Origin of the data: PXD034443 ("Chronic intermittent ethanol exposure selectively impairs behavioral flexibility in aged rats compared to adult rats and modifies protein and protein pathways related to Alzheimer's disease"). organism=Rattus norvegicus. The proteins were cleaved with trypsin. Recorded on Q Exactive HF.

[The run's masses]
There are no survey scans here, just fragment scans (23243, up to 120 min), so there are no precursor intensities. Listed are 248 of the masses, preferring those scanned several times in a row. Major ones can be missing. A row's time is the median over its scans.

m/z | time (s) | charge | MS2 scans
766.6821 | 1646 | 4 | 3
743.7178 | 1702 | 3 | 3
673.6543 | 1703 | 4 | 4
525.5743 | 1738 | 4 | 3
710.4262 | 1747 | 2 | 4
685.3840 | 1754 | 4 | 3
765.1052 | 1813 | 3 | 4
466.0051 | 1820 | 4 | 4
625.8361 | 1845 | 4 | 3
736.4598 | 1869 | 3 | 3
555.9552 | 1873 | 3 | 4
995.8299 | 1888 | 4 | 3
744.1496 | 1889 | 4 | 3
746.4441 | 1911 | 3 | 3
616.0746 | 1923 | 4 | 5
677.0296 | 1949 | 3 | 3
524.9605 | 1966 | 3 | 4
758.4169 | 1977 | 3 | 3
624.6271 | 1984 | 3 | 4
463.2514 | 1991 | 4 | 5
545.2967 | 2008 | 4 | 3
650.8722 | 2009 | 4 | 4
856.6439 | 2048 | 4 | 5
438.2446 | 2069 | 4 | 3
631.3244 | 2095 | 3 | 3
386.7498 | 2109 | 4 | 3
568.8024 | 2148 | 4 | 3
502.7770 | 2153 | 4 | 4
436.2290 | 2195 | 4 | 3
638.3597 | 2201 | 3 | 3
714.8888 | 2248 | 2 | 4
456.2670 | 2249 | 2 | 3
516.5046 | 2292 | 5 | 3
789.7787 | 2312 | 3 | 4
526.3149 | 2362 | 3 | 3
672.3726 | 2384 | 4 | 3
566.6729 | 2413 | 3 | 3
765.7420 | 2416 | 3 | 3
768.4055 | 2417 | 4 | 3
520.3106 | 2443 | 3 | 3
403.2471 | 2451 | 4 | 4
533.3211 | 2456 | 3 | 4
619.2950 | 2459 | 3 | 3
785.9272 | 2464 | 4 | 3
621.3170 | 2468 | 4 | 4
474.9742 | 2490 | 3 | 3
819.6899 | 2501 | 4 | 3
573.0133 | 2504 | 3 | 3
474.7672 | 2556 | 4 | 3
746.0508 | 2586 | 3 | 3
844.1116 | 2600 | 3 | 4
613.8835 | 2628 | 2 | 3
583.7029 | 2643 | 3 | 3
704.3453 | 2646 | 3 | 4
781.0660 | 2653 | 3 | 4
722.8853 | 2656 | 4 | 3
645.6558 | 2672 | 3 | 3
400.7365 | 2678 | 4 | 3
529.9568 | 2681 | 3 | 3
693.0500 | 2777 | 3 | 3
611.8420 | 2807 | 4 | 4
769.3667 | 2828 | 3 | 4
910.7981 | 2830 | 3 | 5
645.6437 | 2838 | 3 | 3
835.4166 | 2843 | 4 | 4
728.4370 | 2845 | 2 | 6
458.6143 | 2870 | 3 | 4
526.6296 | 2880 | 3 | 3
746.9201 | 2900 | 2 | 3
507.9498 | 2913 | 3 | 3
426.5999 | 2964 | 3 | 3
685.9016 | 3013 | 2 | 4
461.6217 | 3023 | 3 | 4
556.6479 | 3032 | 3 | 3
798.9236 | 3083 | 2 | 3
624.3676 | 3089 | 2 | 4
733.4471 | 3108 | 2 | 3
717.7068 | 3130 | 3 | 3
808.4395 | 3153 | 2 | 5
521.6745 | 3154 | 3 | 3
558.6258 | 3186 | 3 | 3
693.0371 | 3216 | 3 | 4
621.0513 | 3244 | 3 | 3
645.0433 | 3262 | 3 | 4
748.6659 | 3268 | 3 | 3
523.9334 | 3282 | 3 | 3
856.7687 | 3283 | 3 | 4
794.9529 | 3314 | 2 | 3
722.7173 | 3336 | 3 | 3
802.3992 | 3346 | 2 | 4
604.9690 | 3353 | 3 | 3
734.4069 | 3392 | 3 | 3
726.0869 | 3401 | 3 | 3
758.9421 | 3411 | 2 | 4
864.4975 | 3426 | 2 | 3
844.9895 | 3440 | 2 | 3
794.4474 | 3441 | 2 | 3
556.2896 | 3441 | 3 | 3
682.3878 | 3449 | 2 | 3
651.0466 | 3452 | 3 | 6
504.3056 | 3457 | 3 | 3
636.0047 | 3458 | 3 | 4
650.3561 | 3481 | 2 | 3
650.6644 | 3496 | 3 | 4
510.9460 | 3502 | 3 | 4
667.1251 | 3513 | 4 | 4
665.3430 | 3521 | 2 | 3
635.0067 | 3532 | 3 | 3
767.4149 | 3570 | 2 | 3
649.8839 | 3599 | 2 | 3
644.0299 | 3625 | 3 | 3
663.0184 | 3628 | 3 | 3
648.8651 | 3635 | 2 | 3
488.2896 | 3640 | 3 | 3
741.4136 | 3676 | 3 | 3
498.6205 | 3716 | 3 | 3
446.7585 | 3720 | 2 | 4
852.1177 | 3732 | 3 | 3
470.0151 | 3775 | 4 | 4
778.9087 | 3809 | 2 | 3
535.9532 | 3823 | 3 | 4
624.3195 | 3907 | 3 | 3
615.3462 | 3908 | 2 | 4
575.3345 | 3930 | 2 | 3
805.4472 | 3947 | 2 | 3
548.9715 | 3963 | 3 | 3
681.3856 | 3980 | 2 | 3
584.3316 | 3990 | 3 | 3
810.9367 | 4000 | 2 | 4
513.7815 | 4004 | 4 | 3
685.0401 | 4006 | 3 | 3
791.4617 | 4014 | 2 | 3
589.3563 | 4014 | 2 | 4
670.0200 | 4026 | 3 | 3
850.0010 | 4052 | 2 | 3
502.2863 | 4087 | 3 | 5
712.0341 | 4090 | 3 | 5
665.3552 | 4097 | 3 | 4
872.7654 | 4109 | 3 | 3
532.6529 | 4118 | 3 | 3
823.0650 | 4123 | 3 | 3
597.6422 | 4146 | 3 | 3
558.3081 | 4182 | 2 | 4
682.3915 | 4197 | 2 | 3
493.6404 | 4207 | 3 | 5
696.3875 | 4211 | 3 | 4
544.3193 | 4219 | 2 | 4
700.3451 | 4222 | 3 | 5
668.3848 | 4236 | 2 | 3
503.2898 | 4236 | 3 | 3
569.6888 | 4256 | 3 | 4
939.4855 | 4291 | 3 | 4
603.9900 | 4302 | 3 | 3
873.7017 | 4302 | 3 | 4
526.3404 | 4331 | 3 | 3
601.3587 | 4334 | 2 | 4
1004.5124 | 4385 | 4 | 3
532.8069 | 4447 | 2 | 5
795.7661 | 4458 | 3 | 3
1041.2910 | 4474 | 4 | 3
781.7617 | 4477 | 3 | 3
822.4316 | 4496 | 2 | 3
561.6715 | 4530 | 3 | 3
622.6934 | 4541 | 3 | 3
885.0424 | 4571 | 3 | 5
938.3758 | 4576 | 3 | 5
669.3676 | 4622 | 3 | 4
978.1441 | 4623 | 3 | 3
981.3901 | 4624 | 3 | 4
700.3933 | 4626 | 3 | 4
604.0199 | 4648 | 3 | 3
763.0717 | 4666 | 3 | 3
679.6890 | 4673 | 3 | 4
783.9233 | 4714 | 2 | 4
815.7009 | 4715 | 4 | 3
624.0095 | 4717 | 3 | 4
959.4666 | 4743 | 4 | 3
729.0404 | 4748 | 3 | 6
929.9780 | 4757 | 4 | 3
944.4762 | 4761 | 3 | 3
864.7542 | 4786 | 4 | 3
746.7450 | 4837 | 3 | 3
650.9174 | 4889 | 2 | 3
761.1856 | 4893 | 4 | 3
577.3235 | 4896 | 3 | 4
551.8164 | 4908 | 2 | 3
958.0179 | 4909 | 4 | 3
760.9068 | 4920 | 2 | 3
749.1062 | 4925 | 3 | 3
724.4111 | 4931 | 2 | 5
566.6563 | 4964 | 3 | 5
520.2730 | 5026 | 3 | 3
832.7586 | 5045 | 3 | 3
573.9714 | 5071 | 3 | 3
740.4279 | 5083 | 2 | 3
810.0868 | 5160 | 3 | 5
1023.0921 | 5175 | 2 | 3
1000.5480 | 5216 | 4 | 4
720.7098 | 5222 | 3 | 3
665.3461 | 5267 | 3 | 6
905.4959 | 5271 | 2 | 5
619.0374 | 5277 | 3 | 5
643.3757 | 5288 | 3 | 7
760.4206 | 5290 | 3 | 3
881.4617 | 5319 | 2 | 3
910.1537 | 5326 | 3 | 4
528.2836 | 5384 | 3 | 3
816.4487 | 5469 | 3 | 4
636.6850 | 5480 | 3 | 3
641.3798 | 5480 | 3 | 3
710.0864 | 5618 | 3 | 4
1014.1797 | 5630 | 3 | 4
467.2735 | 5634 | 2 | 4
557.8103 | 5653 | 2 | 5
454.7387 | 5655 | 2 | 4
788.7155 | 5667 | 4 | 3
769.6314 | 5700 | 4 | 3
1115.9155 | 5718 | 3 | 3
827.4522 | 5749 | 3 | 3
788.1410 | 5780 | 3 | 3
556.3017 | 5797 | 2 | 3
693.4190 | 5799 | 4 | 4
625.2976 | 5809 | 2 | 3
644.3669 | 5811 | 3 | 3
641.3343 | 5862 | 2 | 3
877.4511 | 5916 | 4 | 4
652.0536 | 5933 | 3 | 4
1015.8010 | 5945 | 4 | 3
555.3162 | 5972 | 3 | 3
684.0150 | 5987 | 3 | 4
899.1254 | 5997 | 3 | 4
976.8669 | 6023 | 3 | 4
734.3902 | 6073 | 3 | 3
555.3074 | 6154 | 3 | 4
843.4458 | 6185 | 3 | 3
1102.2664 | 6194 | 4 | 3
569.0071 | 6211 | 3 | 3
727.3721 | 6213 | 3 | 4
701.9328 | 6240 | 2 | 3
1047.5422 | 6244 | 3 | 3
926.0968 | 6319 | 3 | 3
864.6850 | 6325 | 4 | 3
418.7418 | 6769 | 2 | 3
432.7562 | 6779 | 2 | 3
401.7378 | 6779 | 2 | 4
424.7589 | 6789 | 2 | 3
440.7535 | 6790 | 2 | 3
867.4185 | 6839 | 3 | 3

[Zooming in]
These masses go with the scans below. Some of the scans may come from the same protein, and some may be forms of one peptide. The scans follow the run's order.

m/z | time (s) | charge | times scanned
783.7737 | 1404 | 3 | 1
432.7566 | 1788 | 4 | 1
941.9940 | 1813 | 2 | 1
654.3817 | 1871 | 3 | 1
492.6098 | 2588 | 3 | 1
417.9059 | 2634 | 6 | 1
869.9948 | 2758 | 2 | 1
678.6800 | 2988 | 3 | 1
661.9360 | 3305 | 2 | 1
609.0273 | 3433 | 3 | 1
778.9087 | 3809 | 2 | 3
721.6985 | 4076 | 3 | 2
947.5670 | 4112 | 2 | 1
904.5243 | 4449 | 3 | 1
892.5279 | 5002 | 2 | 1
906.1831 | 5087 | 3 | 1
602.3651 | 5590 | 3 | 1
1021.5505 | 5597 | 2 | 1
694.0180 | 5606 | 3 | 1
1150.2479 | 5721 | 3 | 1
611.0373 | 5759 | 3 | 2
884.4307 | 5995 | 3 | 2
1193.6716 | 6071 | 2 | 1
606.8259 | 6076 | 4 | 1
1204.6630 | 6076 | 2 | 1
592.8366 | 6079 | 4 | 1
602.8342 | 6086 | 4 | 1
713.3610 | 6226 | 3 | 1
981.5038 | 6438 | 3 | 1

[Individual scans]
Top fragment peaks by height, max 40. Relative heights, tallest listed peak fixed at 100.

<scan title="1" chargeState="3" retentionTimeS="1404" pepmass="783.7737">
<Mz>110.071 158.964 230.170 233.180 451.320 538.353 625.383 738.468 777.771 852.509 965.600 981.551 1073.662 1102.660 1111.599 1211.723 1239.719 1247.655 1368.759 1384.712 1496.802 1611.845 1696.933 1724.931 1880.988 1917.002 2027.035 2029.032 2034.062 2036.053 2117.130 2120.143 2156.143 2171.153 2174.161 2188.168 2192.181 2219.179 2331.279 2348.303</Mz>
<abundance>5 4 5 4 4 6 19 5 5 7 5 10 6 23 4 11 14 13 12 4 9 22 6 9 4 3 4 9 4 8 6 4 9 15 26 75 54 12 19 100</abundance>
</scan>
Explained peaks: immonium H at 110.071 | y1 at 451.320 | y2 at 538.353 | y3 at 625.383 | y4 at 738.468 | parent-H2O(3+) at 777.771 | y5 at 852.509 | b3 at 965.600 | y6 at 981.551 | b4 at 1102.660 | a5 at 1211.723 | b5 at 1239.719 | y8 at 1247.655 | b6 at 1368.759 | y9 at 1384.712 | b8 at 1611.845 | a9 at 1696.933 | b9 at 1724.931 | b11-H2O at 1880.988
Candidate: (tmtpro)-K(tmtpro)NNHHEENISSK(tmtpro) - high, 99%
Protein: Spectrin alpha chain, non-erythrocytic 1 (Sptan1, P16086)

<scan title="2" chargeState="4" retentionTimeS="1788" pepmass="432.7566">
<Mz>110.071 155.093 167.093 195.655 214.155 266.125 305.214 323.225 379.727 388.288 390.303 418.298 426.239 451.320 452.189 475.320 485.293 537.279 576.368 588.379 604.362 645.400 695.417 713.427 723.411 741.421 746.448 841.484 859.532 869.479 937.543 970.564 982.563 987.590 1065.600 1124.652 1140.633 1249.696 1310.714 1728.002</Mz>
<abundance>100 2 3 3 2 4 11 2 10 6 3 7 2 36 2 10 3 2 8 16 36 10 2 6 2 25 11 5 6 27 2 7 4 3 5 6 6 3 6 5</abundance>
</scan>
Explained peaks: immonium H at 110.071 | internal HQ at 266.125 | intact tag at 305.214 | a1 at 390.303 | b1 at 418.298 | b5-H2O(2+) at 426.239 | y1 at 451.320 | internal GEHQ at 452.189 | b2 at 475.320 | y6-H2O(2+) at 485.293 | a3 at 576.368 | y2 at 588.379 | b3 at 604.362 | y3 at 645.400 | a4 at 713.427 | b4-H2O at 723.411 | b4 at 741.421 | y4 at 746.448 | a5 at 841.484 | y5 at 859.532 | b5 at 869.479 | y6-NH3 at 970.564 | b6 at 982.563 | y6 at 987.590 | b7-H2O at 1065.600 | y7 at 1124.652 | b8 at 1140.633 | y9 at 1310.714 | parent at 1728.002
Candidate: (tmtpro)-IGEHQLTGHK(tmtpro) - high, 99%
Protein: 5'-AMP-activated protein kinase catalytic subunit alpha-2 (Prkaa2, Q09137)

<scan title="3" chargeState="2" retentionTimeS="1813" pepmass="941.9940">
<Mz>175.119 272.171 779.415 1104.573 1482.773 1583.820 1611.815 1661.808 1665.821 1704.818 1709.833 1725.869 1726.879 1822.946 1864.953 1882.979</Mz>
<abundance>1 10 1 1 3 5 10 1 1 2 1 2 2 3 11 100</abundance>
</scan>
Explained peaks: y1 at 175.119 | y2 at 272.171 | y7 at 779.415 | b7 at 1104.573 | b11 at 1482.773 | a12 at 1583.820 | b12 at 1611.815 | parent at 1882.979
Candidate: (tmtpro)-HQALQAEIAGHEPR with a sodium ion in place of a proton (+21.982 Da) (unlocalised) - low, 40%; else anything else - low, 60%
Protein: Spectrin alpha chain, non-erythrocytic 1 (Sptan1, P16086), if the peptide is right

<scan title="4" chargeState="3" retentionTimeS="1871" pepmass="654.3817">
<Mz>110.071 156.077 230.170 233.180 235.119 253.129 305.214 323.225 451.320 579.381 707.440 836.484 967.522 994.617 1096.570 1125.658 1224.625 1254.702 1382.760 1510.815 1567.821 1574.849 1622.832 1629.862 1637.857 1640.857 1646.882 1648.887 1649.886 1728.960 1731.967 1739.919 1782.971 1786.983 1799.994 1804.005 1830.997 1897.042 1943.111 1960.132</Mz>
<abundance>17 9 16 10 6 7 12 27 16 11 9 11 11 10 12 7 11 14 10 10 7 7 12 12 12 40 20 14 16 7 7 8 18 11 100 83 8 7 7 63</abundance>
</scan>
Explained peaks: intact tag at 305.214 | y1 at 451.320 | y2 at 579.381 | y3 at 707.440 | y4 at 836.484 | y5 at 967.522 | b3 at 994.617 | y6 at 1096.570 | b4 at 1125.658 | y7 at 1224.625 | b5 at 1254.702 | b6 at 1382.760 | b7 at 1510.815
Candidate: (tmtpro)-K(tmtpro)QEMEQQK(tmtpro) - high, 99%
Protein: Bardet-Biedl syndrome 9 (Bbs9, A0A1B0GWY0)

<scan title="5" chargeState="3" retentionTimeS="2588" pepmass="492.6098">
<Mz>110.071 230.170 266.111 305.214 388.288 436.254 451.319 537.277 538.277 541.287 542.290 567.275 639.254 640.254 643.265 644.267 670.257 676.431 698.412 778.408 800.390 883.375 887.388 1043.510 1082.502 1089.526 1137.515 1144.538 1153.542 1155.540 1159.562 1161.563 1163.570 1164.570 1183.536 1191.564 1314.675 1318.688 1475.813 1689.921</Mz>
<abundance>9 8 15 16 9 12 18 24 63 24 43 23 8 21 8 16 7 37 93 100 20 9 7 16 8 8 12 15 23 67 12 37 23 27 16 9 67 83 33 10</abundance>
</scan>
Explained peaks: intact tag at 305.214 | b1 at 436.254 | y1 at 451.319 | y3 at 676.431 | b4 at 800.390 | parent at 1475.813
Candidate: (tmtpro)-MQVDPQK(tmtpro) + a sodium ion in place of a proton (+21.982 Da) (site open) - very low, 35%; else anything else - medium, 65%
Protein: Solute carrier family 25 member 3 (Slc25a3, P16036), if the peptide is right

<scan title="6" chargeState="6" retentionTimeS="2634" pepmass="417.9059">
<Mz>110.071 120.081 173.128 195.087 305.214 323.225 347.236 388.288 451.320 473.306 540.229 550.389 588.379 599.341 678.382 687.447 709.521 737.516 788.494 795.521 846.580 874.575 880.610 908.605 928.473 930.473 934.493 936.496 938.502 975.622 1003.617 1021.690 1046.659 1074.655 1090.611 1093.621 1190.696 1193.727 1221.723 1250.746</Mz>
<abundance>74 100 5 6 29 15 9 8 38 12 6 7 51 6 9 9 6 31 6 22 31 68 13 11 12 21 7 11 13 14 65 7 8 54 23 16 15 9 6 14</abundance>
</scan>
Explained peaks: immonium H at 110.071 | immonium F at 120.081 | intact tag at 305.214 | y1 at 451.320 | y2 at 588.379 | y3 at 687.447 | a1 at 709.521 | b1 at 737.516 | y4 at 788.494 | a2 at 846.580 | b2 at 874.575 | a3 at 975.622 | b3 at 1003.617 | a4 at 1046.659 | b4 at 1074.655 | a5 at 1193.727 | b5 at 1221.723
Candidate: (tmtpro)-K(tmtpro)HEAFETDFTVHK(tmtpro) at M+1 - high, 99%
Protein: Spectrin alpha chain, non-erythrocytic 1 (Sptan1, P16086)

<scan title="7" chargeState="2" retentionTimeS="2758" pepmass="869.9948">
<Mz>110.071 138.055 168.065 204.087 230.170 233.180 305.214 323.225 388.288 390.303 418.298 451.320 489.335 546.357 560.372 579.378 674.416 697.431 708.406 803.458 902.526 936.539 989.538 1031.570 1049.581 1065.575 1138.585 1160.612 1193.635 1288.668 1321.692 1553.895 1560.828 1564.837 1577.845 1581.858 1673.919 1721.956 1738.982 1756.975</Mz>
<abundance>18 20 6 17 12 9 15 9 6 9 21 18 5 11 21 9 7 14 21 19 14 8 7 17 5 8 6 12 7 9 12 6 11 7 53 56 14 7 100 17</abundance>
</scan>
Explained peaks: intact tag at 305.214 | a1 at 390.303 | b1 at 418.298 | y1 at 451.320 | b2 at 546.357 | y2 at 579.378 | b3 at 674.416 | b4 at 803.458 | b5 at 902.526 | y5 at 936.539 | b6 at 1031.570 | y6 at 1065.575 | b7 at 1160.612 | y7 at 1193.635 | b8 at 1288.668 | y8 at 1321.692 | parent at 1738.982
Candidate: (tmtpro)-IQQEVEEQK(tmtpro) - high, 99%
Protein: IQ calmodulin-binding motif-containing protein 1 (Iqcb1, A0A8I5ZLP5)

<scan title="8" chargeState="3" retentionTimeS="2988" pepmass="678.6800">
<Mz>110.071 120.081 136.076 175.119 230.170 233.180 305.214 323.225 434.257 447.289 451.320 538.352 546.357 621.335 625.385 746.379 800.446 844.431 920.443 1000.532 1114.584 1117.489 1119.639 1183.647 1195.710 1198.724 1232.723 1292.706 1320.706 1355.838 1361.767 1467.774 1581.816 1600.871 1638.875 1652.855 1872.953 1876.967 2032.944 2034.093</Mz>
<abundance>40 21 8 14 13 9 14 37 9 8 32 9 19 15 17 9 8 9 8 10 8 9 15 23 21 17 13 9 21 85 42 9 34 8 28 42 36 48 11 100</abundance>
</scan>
Explained peaks: y1 at 175.119 | intact tag at 305.214 | b3 at 621.335 | y6 at 746.379 | b6 at 920.443 | y10 at 1114.584
Candidate: (tmtpro)-MGQPSDPTAVVDQQTR - fairly high, 90%
Protein: Choline dehydrogenase, mitochondrial (Chdh, Q6UPE0)

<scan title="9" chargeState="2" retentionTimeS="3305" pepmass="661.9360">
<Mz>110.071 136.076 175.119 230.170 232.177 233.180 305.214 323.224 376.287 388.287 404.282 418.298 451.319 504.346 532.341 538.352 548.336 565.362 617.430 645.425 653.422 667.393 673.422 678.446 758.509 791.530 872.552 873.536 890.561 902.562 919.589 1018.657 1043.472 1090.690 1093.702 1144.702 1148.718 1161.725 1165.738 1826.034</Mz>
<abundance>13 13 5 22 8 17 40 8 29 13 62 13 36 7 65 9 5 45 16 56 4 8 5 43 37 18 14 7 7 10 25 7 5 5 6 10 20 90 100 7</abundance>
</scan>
Explained peaks: intact tag at 305.214 | a1 at 376.287 | b1 at 404.282 | y1 at 451.319 | a3 at 504.346 | b3 at 532.341 | y2-NH3 at 548.336 | y2 at 565.362 | a4 at 617.430 | b4 at 645.425 | parent-NH3(2+) at 653.422 | y3 at 678.446 | b5 at 758.509 | y4 at 791.530 | b6 at 872.552 | y6-NH3 at 902.562 | y6 at 919.589
Candidate: (tmtpro)-VGALLNK(tmtpro) - medium, 75%; else anything else - very low, 25%

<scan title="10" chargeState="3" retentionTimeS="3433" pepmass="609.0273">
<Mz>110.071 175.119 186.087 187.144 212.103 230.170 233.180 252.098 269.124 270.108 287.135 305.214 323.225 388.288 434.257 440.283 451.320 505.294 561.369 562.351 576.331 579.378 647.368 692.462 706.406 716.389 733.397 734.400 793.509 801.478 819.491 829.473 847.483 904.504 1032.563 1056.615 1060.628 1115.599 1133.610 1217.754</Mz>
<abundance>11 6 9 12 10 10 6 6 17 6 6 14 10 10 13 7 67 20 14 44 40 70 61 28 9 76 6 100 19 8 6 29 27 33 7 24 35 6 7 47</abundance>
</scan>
Explained peaks: internal GQ at 186.087 | internal GQT-H2O at 269.124 | internal GQT at 287.135 | intact tag at 305.214 | b1 at 434.257 | y1 at 451.320 | b2 at 505.294 | y2-H2O at 561.369 | y2-NH3 at 562.351 | b3 at 576.331 | y2 at 579.378 | b4 at 647.368 | y3 at 692.462 | a5 at 706.406 | b5-H2O at 716.389 | b5 at 734.400 | y4 at 793.509 | a6 at 819.491 | b6-H2O at 829.473 | b6 at 847.483 | b7 at 904.504 | b8 at 1032.563 | b9-H2O at 1115.599 | b9 at 1133.610
Candidate: (tmtpro)-EAAASLGQTLQK(tmtpro) - high, 99%
Protein: Similar to SUN2 (Predicted), isoform CRA_a (Sun2, A6HST7)

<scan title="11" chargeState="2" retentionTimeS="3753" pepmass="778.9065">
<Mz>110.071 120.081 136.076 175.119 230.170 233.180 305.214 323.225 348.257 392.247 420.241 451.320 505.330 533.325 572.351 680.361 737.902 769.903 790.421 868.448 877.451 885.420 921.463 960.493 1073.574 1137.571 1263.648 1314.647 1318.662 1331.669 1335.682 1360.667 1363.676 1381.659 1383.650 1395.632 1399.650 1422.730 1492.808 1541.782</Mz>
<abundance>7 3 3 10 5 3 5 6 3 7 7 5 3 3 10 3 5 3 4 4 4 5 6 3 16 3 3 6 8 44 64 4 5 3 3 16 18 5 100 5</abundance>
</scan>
Explained peaks: y1 at 175.119 | intact tag at 305.214 | a1 at 392.247 | b1 at 420.241 | a2 at 505.330 | b2 at 533.325 | y5 at 572.351 | b3 at 680.361 | parent-H2O(2+) at 769.903 | y6 at 790.421 | y7 at 877.451 | b5-CH4SO at 921.463 | y8-CH4SO at 960.493 | y9-CH4SO at 1073.574 | y9 at 1137.571
Candidate: (tmtpro)-DLM(ox)SW(diox)INGIR - low, 40%; else anything else - low, 60%
Protein: Spectrin alpha chain, non-erythrocytic 1 (Sptan1, P16086), if the peptide is right

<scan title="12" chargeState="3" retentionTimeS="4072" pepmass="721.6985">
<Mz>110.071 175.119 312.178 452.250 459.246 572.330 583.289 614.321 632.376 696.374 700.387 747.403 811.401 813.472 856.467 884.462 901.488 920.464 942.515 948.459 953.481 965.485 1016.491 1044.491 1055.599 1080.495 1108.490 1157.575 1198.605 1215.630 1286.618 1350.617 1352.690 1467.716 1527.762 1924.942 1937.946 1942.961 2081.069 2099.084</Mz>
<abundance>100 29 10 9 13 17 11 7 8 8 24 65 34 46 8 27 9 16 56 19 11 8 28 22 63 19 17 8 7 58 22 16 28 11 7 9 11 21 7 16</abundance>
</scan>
Explained peaks: immonium H at 110.071 | y1 at 175.119 | y2 at 312.178 | b1 at 452.250 | y3 at 459.246 | y4 at 572.330 | b2 at 583.289 | b3-CH4SO at 632.376 | b3 at 696.374 | y5 at 700.387 | b4-CH4SO at 747.403 | b4 at 811.401 | y6 at 813.472 | b5-CH4SO at 884.462 | a5 at 920.464 | y7 at 942.515 | b5 at 948.459 | b6-CH4SO at 1044.491 | y8 at 1055.599 | a6 at 1080.495 | b6 at 1108.490 | b7-CH4SO at 1157.575 | y9-NH3 at 1198.605 | y9 at 1215.630 | b8-CH4SO at 1286.618 | b8 at 1350.617 | y10 at 1352.690 | y11 at 1467.716 | b10-CH4SO at 1527.762
Candidate: (tmtpro)-M(ox)MLDHC(cam)LELQLFHR - fairly high, 95%
Protein: Spectrin alpha chain, non-erythrocytic 1 (Sptan1, P16086)

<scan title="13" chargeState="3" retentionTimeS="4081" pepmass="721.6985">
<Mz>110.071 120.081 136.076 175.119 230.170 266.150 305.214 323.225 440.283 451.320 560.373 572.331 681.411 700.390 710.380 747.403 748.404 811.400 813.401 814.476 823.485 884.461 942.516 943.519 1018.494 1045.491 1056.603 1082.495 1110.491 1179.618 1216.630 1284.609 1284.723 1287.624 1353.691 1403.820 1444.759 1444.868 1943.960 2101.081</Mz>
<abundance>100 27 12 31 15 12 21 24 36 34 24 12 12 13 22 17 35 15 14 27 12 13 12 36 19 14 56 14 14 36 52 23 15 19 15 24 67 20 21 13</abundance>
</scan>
The same precursor as scan 12 and at about the same time. Recurring here: that scan's b4, y1, y4, y5 and y7.
Explained peaks: immonium H at 110.071 | immonium F at 120.081 | y1 at 175.119 | intact tag at 305.214 | y4 at 572.331 | y5 at 700.390 | b4-CH4SO at 747.403 | b4 at 811.400 | b5-CH4SO at 884.461 | y7 at 942.516
Candidate: (tmtpro)-M(ox)MLDHC(cam)LELQLFHR - low, 60%; else (tmtpro)-MM(ox)LDHC(cam)LELQLFHR - very low, 30%
The site of the modification is ambiguous.
Protein: Spectrin alpha chain, non-erythrocytic 1 (Sptan1, P16086)

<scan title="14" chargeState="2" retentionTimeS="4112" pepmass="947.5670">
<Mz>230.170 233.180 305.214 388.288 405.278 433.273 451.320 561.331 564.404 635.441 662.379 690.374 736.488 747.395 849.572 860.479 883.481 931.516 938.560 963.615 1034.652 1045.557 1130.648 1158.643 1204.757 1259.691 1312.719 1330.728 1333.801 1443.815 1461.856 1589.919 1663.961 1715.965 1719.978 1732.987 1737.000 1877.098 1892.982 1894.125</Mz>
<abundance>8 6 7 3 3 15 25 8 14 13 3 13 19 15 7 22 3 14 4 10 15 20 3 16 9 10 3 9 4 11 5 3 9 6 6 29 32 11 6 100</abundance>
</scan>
Explained peaks: intact tag at 305.214 | a1 at 405.278 | b1 at 433.273 | y1 at 451.320 | b2 at 561.331 | y2 at 564.404 | y3 at 635.441 | a3 at 662.379 | b3 at 690.374 | y4 at 736.488 | b4 at 747.395 | y5 at 849.572 | b5 at 860.479 | b6 at 931.516 | parent-H2O(2+) at 938.560 | y6 at 963.615 | y7 at 1034.652 | b7 at 1045.557 | a8 at 1130.648 | b8 at 1158.643 | y9 at 1204.757 | b9 at 1259.691 | b10-H2O at 1312.719 | b10 at 1330.728 | y10 at 1333.801 | b11 at 1443.815 | y11 at 1461.856 | parent at 1894.125
Candidate: (tmtpro)-QQEGIANITALK(tmtpro) - high, 99%
Protein: Spectrin alpha chain, non-erythrocytic 1 (Sptan1, P16086)

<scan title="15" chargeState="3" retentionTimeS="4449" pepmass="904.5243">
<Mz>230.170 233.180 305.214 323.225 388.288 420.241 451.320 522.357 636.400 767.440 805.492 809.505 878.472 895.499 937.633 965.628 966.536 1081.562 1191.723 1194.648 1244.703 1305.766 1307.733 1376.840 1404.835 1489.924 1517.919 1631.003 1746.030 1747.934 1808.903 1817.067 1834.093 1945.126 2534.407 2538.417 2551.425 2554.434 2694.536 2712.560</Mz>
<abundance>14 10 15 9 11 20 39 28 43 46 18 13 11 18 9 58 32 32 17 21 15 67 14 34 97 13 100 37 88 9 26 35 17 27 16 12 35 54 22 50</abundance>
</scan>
Explained peaks: intact tag at 305.214 | b1 at 420.241 | y1 at 451.320 | y2 at 522.357 | y3 at 636.400 | y4 at 767.440 | y5-NH3 at 878.472 | y5 at 895.499 | a3 at 937.633 | b3 at 965.628 | y6 at 966.536 | y7 at 1081.562 | b5 at 1191.723 | y8 at 1194.648 | b6 at 1305.766 | y9 at 1307.733 | a7 at 1376.840 | b7 at 1404.835 | a8 at 1489.924 | b8 at 1517.919 | b9 at 1631.003 | b10 at 1746.030 | b11 at 1817.067 | b12 at 1945.126
Candidate: (tmtpro)-DLK(tmtpro)PENVLLDAQMNAK(tmtpro) - high, 99%
Protein: 5'-AMP-activated protein kinase catalytic subunit alpha-2 (Prkaa2, Q09137)

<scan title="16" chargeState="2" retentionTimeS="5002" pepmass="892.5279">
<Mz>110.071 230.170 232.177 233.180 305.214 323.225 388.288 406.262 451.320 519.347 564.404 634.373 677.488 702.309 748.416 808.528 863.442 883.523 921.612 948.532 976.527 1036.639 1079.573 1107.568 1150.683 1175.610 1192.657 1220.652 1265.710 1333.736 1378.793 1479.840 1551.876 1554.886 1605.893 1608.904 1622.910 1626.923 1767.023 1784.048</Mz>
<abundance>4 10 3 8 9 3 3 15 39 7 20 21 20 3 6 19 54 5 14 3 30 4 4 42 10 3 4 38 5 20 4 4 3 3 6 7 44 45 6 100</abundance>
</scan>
Explained peaks: intact tag at 305.214 | b1 at 406.262 | y1 at 451.320 | b2 at 519.347 | y2 at 564.404 | b3 at 634.373 | y3 at 677.488 | b4 at 748.416 | y4 at 808.528 | b5 at 863.442 | parent-H2O(2+) at 883.523 | y5 at 921.612 | a6 at 948.532 | b6 at 976.527 | y6 at 1036.639 | a7 at 1079.573 | b7 at 1107.568 | y7 at 1150.683 | a8 at 1192.657 | b8 at 1220.652 | y8 at 1265.710 | b9 at 1333.736 | y9 at 1378.793 | parent at 1784.048
Candidate: (tmtpro)-TLDNDIMLIK(tmtpro) - high, 99%
Protein: Trypsin (P00761, Sus scrofa), a common contaminant

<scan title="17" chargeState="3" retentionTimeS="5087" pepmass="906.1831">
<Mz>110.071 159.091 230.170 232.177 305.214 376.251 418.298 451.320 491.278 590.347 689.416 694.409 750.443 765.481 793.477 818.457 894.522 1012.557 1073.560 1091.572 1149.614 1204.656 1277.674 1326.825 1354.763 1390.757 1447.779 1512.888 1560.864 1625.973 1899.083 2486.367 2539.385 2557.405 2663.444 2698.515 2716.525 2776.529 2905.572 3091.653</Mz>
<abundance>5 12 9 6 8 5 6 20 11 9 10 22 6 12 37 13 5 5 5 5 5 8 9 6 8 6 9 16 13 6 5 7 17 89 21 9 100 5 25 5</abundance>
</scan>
Explained peaks: immonium W at 159.091 | intact tag at 305.214 | b1 at 376.251 | y1 at 451.320 | b2 at 491.278 | b3 at 590.347 | b4 at 689.416 | y4 at 765.481 | b5 at 818.457 | y5 at 894.522 | b7-H2O at 1073.560 | b7 at 1091.572 | b8 at 1204.656 | y6 at 1326.825 | y8 at 1512.888 | y9 at 1625.973 | y11 at 1899.083 | parent at 2716.525
Candidate: (tmtpro)-ADVVESWIGEK(tmtpro)ENSLK(tmtpro) - high, 99%
Protein: Spectrin alpha chain, non-erythrocytic 1 (Sptan1, P16086)

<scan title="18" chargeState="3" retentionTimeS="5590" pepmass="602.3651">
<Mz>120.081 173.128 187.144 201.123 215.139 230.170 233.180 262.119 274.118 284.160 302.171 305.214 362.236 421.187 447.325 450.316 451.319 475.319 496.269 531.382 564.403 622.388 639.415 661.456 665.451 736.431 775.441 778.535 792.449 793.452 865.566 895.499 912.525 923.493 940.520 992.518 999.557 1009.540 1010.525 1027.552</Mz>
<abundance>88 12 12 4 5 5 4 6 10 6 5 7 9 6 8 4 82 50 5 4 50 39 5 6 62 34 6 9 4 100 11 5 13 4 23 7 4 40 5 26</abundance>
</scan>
Explained peaks: immonium F at 120.081 | internal SI-CO at 173.128 | internal IT-CO at 187.144 | internal SI at 201.123 | internal IT at 215.139 | internal FN at 262.119 | internal SIT-H2O at 284.160 | internal SIT at 302.171 | intact tag at 305.214 | b1 at 362.236 | a2 at 447.325 | y1 at 451.319 | b2 at 475.319 | y2 at 564.403 | b3 at 622.388 | y3 at 665.451 | b4 at 736.431 | b5-H2O at 775.441 | y4 at 778.535 | b5 at 793.452 | y5 at 865.566 | a6 at 912.525 | b6-NH3 at 923.493 | b6 at 940.520 | a7 at 999.557 | b7-H2O at 1009.540 | b7-NH3 at 1010.525 | b7 at 1027.552
Candidate: (tmtpro)-GIFNGFSITLK(tmtpro) - high, 99%
Protein: Solute carrier family 25 member 3 (Slc25a3, P16036)

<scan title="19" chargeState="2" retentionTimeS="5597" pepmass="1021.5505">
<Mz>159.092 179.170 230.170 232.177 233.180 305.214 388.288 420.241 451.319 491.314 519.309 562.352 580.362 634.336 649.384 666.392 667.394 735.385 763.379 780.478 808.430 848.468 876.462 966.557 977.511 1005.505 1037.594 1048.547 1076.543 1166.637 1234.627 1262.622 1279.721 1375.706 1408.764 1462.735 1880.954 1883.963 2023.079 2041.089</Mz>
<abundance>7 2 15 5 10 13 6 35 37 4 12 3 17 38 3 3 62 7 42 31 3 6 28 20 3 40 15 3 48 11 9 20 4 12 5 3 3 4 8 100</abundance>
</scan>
Explained peaks: immonium W at 159.092 | intact tag at 305.214 | b1 at 420.241 | y1 at 451.319 | a2 at 491.314 | b2 at 519.309 | y2-H2O at 562.352 | y2 at 580.362 | b3 at 634.336 | y3-H2O at 649.384 | y3 at 667.394 | a4 at 735.385 | b4 at 763.379 | y4 at 780.478 | a5 at 848.468 | b5 at 876.462 | y5 at 966.557 | a6 at 977.511 | b6 at 1005.505 | y6 at 1037.594 | a7 at 1048.547 | b7 at 1076.543 | y7 at 1166.637 | a8 at 1234.627 | b8 at 1262.622 | y8 at 1279.721 | b9 at 1375.706 | y9 at 1408.764 | b10 at 1462.735
Candidate: (tmtpro)-DVDEIEAWISEK(tmtpro) - high, 99%
Protein: Spectrin alpha chain, non-erythrocytic 1 (Sptan1, P16086)

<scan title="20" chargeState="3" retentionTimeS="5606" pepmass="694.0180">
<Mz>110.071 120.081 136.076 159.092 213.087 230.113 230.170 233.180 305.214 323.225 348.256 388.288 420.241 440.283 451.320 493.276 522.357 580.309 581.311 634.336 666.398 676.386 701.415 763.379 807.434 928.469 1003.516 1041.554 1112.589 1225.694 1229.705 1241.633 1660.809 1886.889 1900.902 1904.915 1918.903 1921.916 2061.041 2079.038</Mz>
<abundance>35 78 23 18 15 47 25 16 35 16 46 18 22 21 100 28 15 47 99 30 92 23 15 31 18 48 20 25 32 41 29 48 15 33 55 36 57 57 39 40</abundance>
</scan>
Explained peaks: immonium W at 159.092 | intact tag at 305.214 | b1 at 420.241 | y1 at 451.320 | b3 at 634.336 | b4 at 763.379 | y11 at 1660.809
Candidate: (tmtpro)-DVDEIEAWISEK(tmtpro) with a calcium ion in place of two protons (+37.947 Da) (unlocalised) - very low, 25%; else anything else - medium, 75%
Protein: Spectrin alpha chain, non-erythrocytic 1 (Sptan1, P16086), if the peptide is right

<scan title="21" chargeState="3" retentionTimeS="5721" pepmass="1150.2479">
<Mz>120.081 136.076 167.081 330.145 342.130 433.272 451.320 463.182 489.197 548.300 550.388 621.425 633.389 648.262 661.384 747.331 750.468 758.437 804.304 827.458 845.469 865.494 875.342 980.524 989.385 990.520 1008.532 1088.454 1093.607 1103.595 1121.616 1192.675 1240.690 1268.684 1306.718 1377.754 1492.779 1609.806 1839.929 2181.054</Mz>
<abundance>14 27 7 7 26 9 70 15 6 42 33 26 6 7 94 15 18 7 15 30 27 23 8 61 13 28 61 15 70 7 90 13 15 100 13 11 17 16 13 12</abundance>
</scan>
Explained peaks: immonium F at 120.081 | immonium Y at 136.076 | internal PED at 342.130 | b1 at 433.272 | y1 at 451.320 | internal DPSY at 463.182 | internal FPED at 489.197 | b2 at 548.300 | y2 at 550.388 | y3 at 621.425 | a3 at 633.389 | internal PSYDAN at 648.262 | b3 at 661.384 | y4 at 750.468 | b4 at 758.437 | b5-H2O at 827.458 | b5 at 845.469 | y5 at 865.494 | y6 at 980.524 | b6-H2O at 990.520 | b6 at 1008.532 | y7 at 1093.607 | b7-H2O at 1103.595 | b7 at 1121.616 | y8 at 1192.675 | a8 at 1240.690 | b8 at 1268.684 | y9 at 1306.718 | y10 at 1377.754 | y11 at 1492.779 | b11 at 1609.806 | y14 at 1839.929 | y17 at 2181.054
Candidate: (tmtpro)-QDLPSYLFPEDPSYDANVIDDEAVK(tmtpro) - high, 99%
Protein: 5'-AMP-activated protein kinase catalytic subunit alpha-2 (Prkaa2, Q09137)

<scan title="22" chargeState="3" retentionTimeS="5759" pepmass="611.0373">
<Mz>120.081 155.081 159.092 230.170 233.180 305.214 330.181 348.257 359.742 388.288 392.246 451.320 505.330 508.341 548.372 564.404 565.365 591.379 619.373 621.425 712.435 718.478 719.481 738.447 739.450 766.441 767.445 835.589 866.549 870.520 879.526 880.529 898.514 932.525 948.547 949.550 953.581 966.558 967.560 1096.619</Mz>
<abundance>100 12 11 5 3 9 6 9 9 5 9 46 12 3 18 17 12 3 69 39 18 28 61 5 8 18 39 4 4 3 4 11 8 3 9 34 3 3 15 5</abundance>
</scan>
Explained peaks: immonium F at 120.081 | internal PG at 155.081 | intact tag at 305.214 | y4(2+) at 359.742 | b1 at 392.246 | y1 at 451.320 | b2 at 505.330 | y2 at 564.404 | a3 at 591.379 | b3 at 619.373 | y3 at 621.425 | y4 at 718.478 | a4 at 738.447 | b4 at 766.441 | b5 at 879.526 | b6-H2O at 948.547 | b6 at 966.558
Candidate: (tmtpro)-SLNFLSFPGLK(tmtpro) - high, 99%
Protein: N-acetylneuraminate lyase (Npl, Q66H59)

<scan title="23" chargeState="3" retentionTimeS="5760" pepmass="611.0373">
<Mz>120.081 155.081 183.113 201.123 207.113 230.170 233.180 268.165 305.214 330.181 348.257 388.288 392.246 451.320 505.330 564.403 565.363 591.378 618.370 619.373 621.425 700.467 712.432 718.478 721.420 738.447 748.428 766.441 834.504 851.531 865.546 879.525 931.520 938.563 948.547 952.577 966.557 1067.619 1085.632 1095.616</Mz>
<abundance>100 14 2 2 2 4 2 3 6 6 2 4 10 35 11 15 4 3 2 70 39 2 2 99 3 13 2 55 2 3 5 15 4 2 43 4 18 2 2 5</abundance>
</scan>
The same precursor as scan 22 and at about the same time. The peaks in common include scan 22's b3, b4, b5, b6, y1, y2, y3 and y4.
Explained peaks: immonium F at 120.081 | internal PG at 155.081 | internal LS-H2O at 183.113 | internal LS at 201.123 | internal PGL at 268.165 | intact tag at 305.214 | b1 at 392.246 | y1 at 451.320 | b2 at 505.330 | y2 at 564.403 | a3 at 591.378 | b3 at 619.373 | y3 at 621.425 | y4-H2O at 700.467 | y4 at 718.478 | a4 at 738.447 | b4-H2O at 748.428 | b4 at 766.441 | a5 at 851.531 | y5 at 865.546 | b5 at 879.525 | a6 at 938.563 | b6-H2O at 948.547 | y6 at 952.577 | b6 at 966.557 | b7-H2O at 1095.616
Candidate: (tmtpro)-SLNFLSFPGLK(tmtpro) - high, 99%
Protein: N-acetylneuraminate lyase (Npl, Q66H59)

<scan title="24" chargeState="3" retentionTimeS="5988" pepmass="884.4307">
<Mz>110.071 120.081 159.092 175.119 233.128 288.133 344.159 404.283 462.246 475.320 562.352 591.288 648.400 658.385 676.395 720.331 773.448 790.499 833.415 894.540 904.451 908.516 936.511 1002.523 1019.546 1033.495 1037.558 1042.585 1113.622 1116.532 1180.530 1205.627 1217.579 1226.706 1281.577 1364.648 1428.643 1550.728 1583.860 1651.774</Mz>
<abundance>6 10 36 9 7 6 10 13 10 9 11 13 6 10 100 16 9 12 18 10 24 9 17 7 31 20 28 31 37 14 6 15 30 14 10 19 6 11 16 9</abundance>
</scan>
Explained peaks: immonium F at 120.081 | immonium W at 159.092 | y1 at 175.119 | internal TW at 288.133 | b1 at 404.283 | y3 at 462.246 | b2 at 475.320 | b3 at 562.352 | y4 at 591.288 | a4 at 648.400 | b4-H2O at 658.385 | b4 at 676.395 | y5 at 720.331 | b5 at 773.448 | y6 at 833.415 | y7 at 904.451 | a6 at 908.516 | b6 at 936.511 | b7-H2O at 1019.546 | y8 at 1033.495 | b7 at 1037.558 | y9-CH4SO at 1116.532 | y9 at 1180.530 | b8-H2O at 1205.627 | y10-CH4SO at 1217.579 | y10 at 1281.577 | y11-CH4SO at 1364.648 | y11 at 1428.643 | y12-CH4SO at 1550.728 | y13-CH4SO at 1651.774
Candidate: (tmtpro)-VASNPYTWFTM(ox)EALEETWR - high, 99%
Protein: Spectrin alpha chain, non-erythrocytic 1 (Sptan1, P16086)

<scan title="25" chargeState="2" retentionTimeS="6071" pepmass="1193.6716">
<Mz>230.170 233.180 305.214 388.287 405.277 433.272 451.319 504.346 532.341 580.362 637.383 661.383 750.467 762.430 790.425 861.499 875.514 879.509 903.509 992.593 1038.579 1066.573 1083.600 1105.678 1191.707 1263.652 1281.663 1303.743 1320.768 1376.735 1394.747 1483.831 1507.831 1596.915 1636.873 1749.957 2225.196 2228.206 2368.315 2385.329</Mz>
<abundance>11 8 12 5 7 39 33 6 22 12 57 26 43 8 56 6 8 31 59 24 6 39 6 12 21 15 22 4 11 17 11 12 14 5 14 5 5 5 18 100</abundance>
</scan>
Explained peaks: intact tag at 305.214 | a1 at 405.277 | b1 at 433.272 | y1 at 451.319 | a2 at 504.346 | b2 at 532.341 | y2 at 580.362 | y3 at 637.383 | b3 at 661.383 | y4 at 750.467 | a4 at 762.430 | b4 at 790.425 | y5-H2O at 861.499 | a5 at 875.514 | y5 at 879.509 | b5 at 903.509 | y6 at 992.593 | a6 at 1038.579 | b6 at 1066.573 | y7 at 1105.678 | b8-H2O at 1263.652 | b8 at 1281.663 | y9-NH3 at 1303.743 | y9 at 1320.768 | b9-H2O at 1376.735 | b9 at 1394.747 | y10 at 1483.831 | b10 at 1507.831 | y11 at 1596.915 | b11 at 1636.873 | b12 at 1749.957
Candidate: (tmtpro)-QVEELYQSLLELGEK(tmtpro) - high, 99%
Protein: Spectrin alpha chain, non-erythrocytic 1 (Sptan1, P16086)

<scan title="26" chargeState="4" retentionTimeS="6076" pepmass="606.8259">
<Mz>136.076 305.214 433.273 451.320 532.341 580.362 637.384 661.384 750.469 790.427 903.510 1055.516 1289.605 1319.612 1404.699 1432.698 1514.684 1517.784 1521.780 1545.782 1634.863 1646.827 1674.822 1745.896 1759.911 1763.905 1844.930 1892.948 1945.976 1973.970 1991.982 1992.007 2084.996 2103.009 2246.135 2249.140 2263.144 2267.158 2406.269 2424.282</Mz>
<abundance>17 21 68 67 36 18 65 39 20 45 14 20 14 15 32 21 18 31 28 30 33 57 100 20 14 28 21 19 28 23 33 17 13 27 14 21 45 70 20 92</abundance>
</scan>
Explained peaks: nothing assigned
Candidate: unassigned

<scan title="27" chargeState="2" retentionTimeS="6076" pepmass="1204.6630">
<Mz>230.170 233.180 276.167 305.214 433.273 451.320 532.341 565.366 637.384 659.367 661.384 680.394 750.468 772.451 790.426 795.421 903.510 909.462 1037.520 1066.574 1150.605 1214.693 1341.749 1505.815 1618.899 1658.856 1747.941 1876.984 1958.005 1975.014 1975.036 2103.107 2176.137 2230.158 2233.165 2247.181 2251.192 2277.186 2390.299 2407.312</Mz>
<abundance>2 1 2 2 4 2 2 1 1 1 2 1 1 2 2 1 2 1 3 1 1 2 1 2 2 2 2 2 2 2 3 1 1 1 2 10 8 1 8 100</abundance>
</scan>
Relative to scan 25, this peptide measures about 21.98 Da heavier. Recurring here: scan 25's b2, b3, b4, b5, b6, y1, y3 and y4. Shifted by that mass: that scan's b11 to 1658.856, y10 to 1505.815, y11 to 1618.899.
Explained peaks: intact tag at 305.214 | b1 at 433.273 | y1 at 451.320 | b2 at 532.341 | y3 at 637.384 | b3 at 661.384 | y4 at 750.468 | b4 at 790.426 | b5 at 903.510 | b6 at 1066.574 | y8 at 1214.693 | y10 at 1505.815 | y11 at 1618.899 | b11 at 1658.856 | y12 at 1747.941 | y13 at 1876.984 | b14 at 1958.005
Candidate: (tmtpro)-QVEELYQSLLELGEK(tmtpro) + a sodium ion in place of a proton (+21.982 Da) (site open) - fairly high, 90%
Protein: Spectrin alpha chain, non-erythrocytic 1 (Sptan1, P16086)

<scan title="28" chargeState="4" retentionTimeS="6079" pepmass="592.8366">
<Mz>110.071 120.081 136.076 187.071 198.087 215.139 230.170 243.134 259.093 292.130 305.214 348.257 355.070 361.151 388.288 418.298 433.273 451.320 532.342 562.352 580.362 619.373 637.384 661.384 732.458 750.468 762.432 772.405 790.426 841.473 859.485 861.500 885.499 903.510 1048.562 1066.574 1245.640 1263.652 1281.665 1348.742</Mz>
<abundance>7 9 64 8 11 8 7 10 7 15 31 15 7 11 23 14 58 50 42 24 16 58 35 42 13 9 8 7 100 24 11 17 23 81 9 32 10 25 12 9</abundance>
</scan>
Explained peaks: nothing assigned
Candidate: no confident match

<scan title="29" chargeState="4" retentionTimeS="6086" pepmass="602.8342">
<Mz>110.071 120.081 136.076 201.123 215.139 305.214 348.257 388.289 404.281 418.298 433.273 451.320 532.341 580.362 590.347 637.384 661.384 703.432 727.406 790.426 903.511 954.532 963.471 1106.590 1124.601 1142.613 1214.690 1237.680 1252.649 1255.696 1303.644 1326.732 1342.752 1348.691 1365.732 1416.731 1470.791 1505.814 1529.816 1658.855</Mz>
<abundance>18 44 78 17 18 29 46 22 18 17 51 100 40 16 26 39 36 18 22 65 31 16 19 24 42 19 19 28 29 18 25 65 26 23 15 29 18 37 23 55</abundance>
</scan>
Same neutral mass and time as scan 27, whose b2, b3, b4, b5, b11, y3, y8 and y10 recur. So it is probably the same peptide, although on its own this scan gives no match.
Explained peaks: nothing assigned
Candidate: no confident match

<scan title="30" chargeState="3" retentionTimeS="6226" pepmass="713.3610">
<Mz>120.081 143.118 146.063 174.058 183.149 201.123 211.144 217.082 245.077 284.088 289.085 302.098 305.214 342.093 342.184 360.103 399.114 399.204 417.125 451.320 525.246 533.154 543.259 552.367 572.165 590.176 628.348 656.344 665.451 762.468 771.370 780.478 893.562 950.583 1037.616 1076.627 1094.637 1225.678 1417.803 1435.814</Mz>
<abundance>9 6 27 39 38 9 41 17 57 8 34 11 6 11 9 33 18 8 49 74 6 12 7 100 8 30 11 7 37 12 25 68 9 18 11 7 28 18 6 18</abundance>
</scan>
Explained peaks: a1 at 146.063 | b1 at 174.058 | internal LP-CO at 183.149 | internal LP at 211.144 | internal DE-CO at 217.082 | internal DE at 245.077 | internal EDG-H2O at 284.088 | b2 at 289.085 | internal EDG at 302.098 | intact tag at 305.214 | internal DED-H2O at 342.093 | internal PLM at 342.184 | internal DED at 360.103 | internal PLMG at 399.204 | internal DEDG at 417.125 | y1 at 451.320 | b4 at 533.154 | internal PLMGSG at 543.259 | y2 at 552.367 | b5-H2O at 572.165 | b5 at 590.176 | y3 at 665.451 | y4-H2O at 762.468 | y4 at 780.478 | y5 at 893.562 | y6 at 950.583 | y7 at 1037.616 | y8-H2O at 1076.627 | y8 at 1094.637 | y9 at 1225.678 | y11-H2O at 1417.803 | y11 at 1435.814
Candidate: (ac)-MDEDGLPLMGSGIDLTK(tmtpro) - high, 99%
Protein: WASH complex subunit 3 (Washc3, D3ZKX1)

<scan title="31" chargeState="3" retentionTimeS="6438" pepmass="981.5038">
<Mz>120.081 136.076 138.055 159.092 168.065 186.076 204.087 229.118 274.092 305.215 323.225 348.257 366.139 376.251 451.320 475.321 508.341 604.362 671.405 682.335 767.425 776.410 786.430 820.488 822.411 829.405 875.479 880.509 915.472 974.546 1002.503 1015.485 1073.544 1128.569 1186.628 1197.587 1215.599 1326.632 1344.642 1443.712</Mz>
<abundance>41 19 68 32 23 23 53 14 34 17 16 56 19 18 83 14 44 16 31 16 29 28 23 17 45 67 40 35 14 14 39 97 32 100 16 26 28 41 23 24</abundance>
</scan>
Explained peaks: immonium F at 120.081 | immonium Y at 136.076 | immonium W at 159.092 | internal EV at 229.118 | intact tag at 305.215 | y1 at 451.320 | y2 at 508.341 | y3 at 671.405 | b3 at 682.335 | y4 at 786.430 | b4 at 829.405 | y5 at 915.472 | y6 at 1002.503 | b5 at 1015.485 | y7 at 1073.544 | b6 at 1128.569 | y8 at 1186.628 | b7-H2O at 1197.587 | b7 at 1215.599 | b8-H2O at 1326.632 | b8 at 1344.642 | b9 at 1443.712
Candidate: (tmtpro)-DFDFWLSEVEALLASEDYGK(tmtpro) - high, 99%
Protein: Spectrin alpha chain, non-erythrocytic 1 (Sptan1, P16086)

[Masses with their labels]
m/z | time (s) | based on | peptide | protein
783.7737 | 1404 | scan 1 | (tmtpro)-K(tmtpro)NNHHEENISSK(tmtpro) | Sptan1
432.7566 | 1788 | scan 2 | (tmtpro)-IGEHQLTGHK(tmtpro) | Prkaa2
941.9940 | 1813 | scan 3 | (tmtpro)-HQALQAEIAGHEPR, carrying a sodium ion in place of a proton (+21.982 Da) at an undetermined site (only a guess) | Sptan1, if the peptide is right
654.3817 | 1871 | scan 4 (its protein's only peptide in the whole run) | (tmtpro)-K(tmtpro)QEMEQQK(tmtpro) | Bbs9 (rests on one peptide)
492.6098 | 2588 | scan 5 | (tmtpro)-MQVDPQK(tmtpro) with a sodium ion in place of a proton (+21.982 Da) (unlocalised) (only a guess) | Slc25a3, if the peptide is right
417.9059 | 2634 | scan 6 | (tmtpro)-K(tmtpro)HEAFETDFTVHK(tmtpro) at M+1 | Sptan1
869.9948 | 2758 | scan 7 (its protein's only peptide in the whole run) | (tmtpro)-IQQEVEEQK(tmtpro) | Iqcb1 (rests on one peptide)
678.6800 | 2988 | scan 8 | (tmtpro)-MGQPSDPTAVVDQQTR | Chdh
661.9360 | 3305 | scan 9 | (tmtpro)-VGALLNK(tmtpro) (uncertain) | -
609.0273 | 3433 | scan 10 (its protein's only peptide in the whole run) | (tmtpro)-EAAASLGQTLQK(tmtpro) | Sun2 (rests on one peptide)
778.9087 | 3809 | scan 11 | (tmtpro)-DLM(ox)SW(diox)INGIR (only a guess) | Sptan1, if the peptide is right
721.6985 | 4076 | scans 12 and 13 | (tmtpro)-M(ox)MLDHC(cam)LELQLFHR | Sptan1
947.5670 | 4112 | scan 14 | (tmtpro)-QQEGIANITALK(tmtpro) | Sptan1
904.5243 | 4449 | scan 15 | (tmtpro)-DLK(tmtpro)PENVLLDAQMNAK(tmtpro) | Prkaa2
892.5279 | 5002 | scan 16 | (tmtpro)-TLDNDIMLIK(tmtpro) | Trypsin (P00761) of Sus scrofa, a contaminant
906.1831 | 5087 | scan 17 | (tmtpro)-ADVVESWIGEK(tmtpro)ENSLK(tmtpro) | Sptan1
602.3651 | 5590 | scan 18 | (tmtpro)-GIFNGFSITLK(tmtpro) | Slc25a3
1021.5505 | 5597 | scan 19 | (tmtpro)-DVDEIEAWISEK(tmtpro) | Sptan1
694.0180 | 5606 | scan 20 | (tmtpro)-DVDEIEAWISEK(tmtpro) and a calcium ion in place of two protons (+37.947 Da), position not fixed by the fragments (only a guess) | Sptan1, if the peptide is right
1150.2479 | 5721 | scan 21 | (tmtpro)-QDLPSYLFPEDPSYDANVIDDEAVK(tmtpro) | Prkaa2
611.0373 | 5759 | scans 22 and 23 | (tmtpro)-SLNFLSFPGLK(tmtpro) | Npl
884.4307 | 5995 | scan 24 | (tmtpro)-VASNPYTWFTM(ox)EALEETWR | Sptan1
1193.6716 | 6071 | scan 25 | (tmtpro)-QVEELYQSLLELGEK(tmtpro) | Sptan1
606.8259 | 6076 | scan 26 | unknown | -
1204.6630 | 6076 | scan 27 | (tmtpro)-QVEELYQSLLELGEK(tmtpro) and a sodium ion in place of a proton (+21.982 Da), position not fixed by the fragments | Sptan1
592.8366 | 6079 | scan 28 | unknown | -
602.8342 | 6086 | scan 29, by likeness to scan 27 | (tmtpro)-QVEELYQSLLELGEK(tmtpro) + a sodium ion in place of a proton (+21.982 Da) (site open) | Sptan1
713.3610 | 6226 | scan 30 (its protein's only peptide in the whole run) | (ac)-MDEDGLPLMGSGIDLTK(tmtpro) | Washc3 (rests on one peptide)
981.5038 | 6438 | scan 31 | (tmtpro)-DFDFWLSEVEALLASEDYGK(tmtpro) | Sptan1

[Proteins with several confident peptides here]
- Scans 1, 6, 12, 13, 14, 17, 19, 24, 25, 27 and 31: 9 peptides of Spectrin alpha chain, non-erythrocytic 1 (Sptan1, P16086). These scans cover residues 1068-1082, 1439-1452, 1559-1570, 1669-1688, 1911-1923, 1939-1950, 1985-2000, 2029-2040 and 2162-2180 of its 2472 residues. Scans 3, 11 and 20 may belong here too.
- Scans 2, 15 and 21: 3 peptides of 5'-AMP-activated protein kinase catalytic subunit alpha-2 (Prkaa2, Q09137). These scans cover residues 32-41, 139-154 and 270-294 of its 552 residues.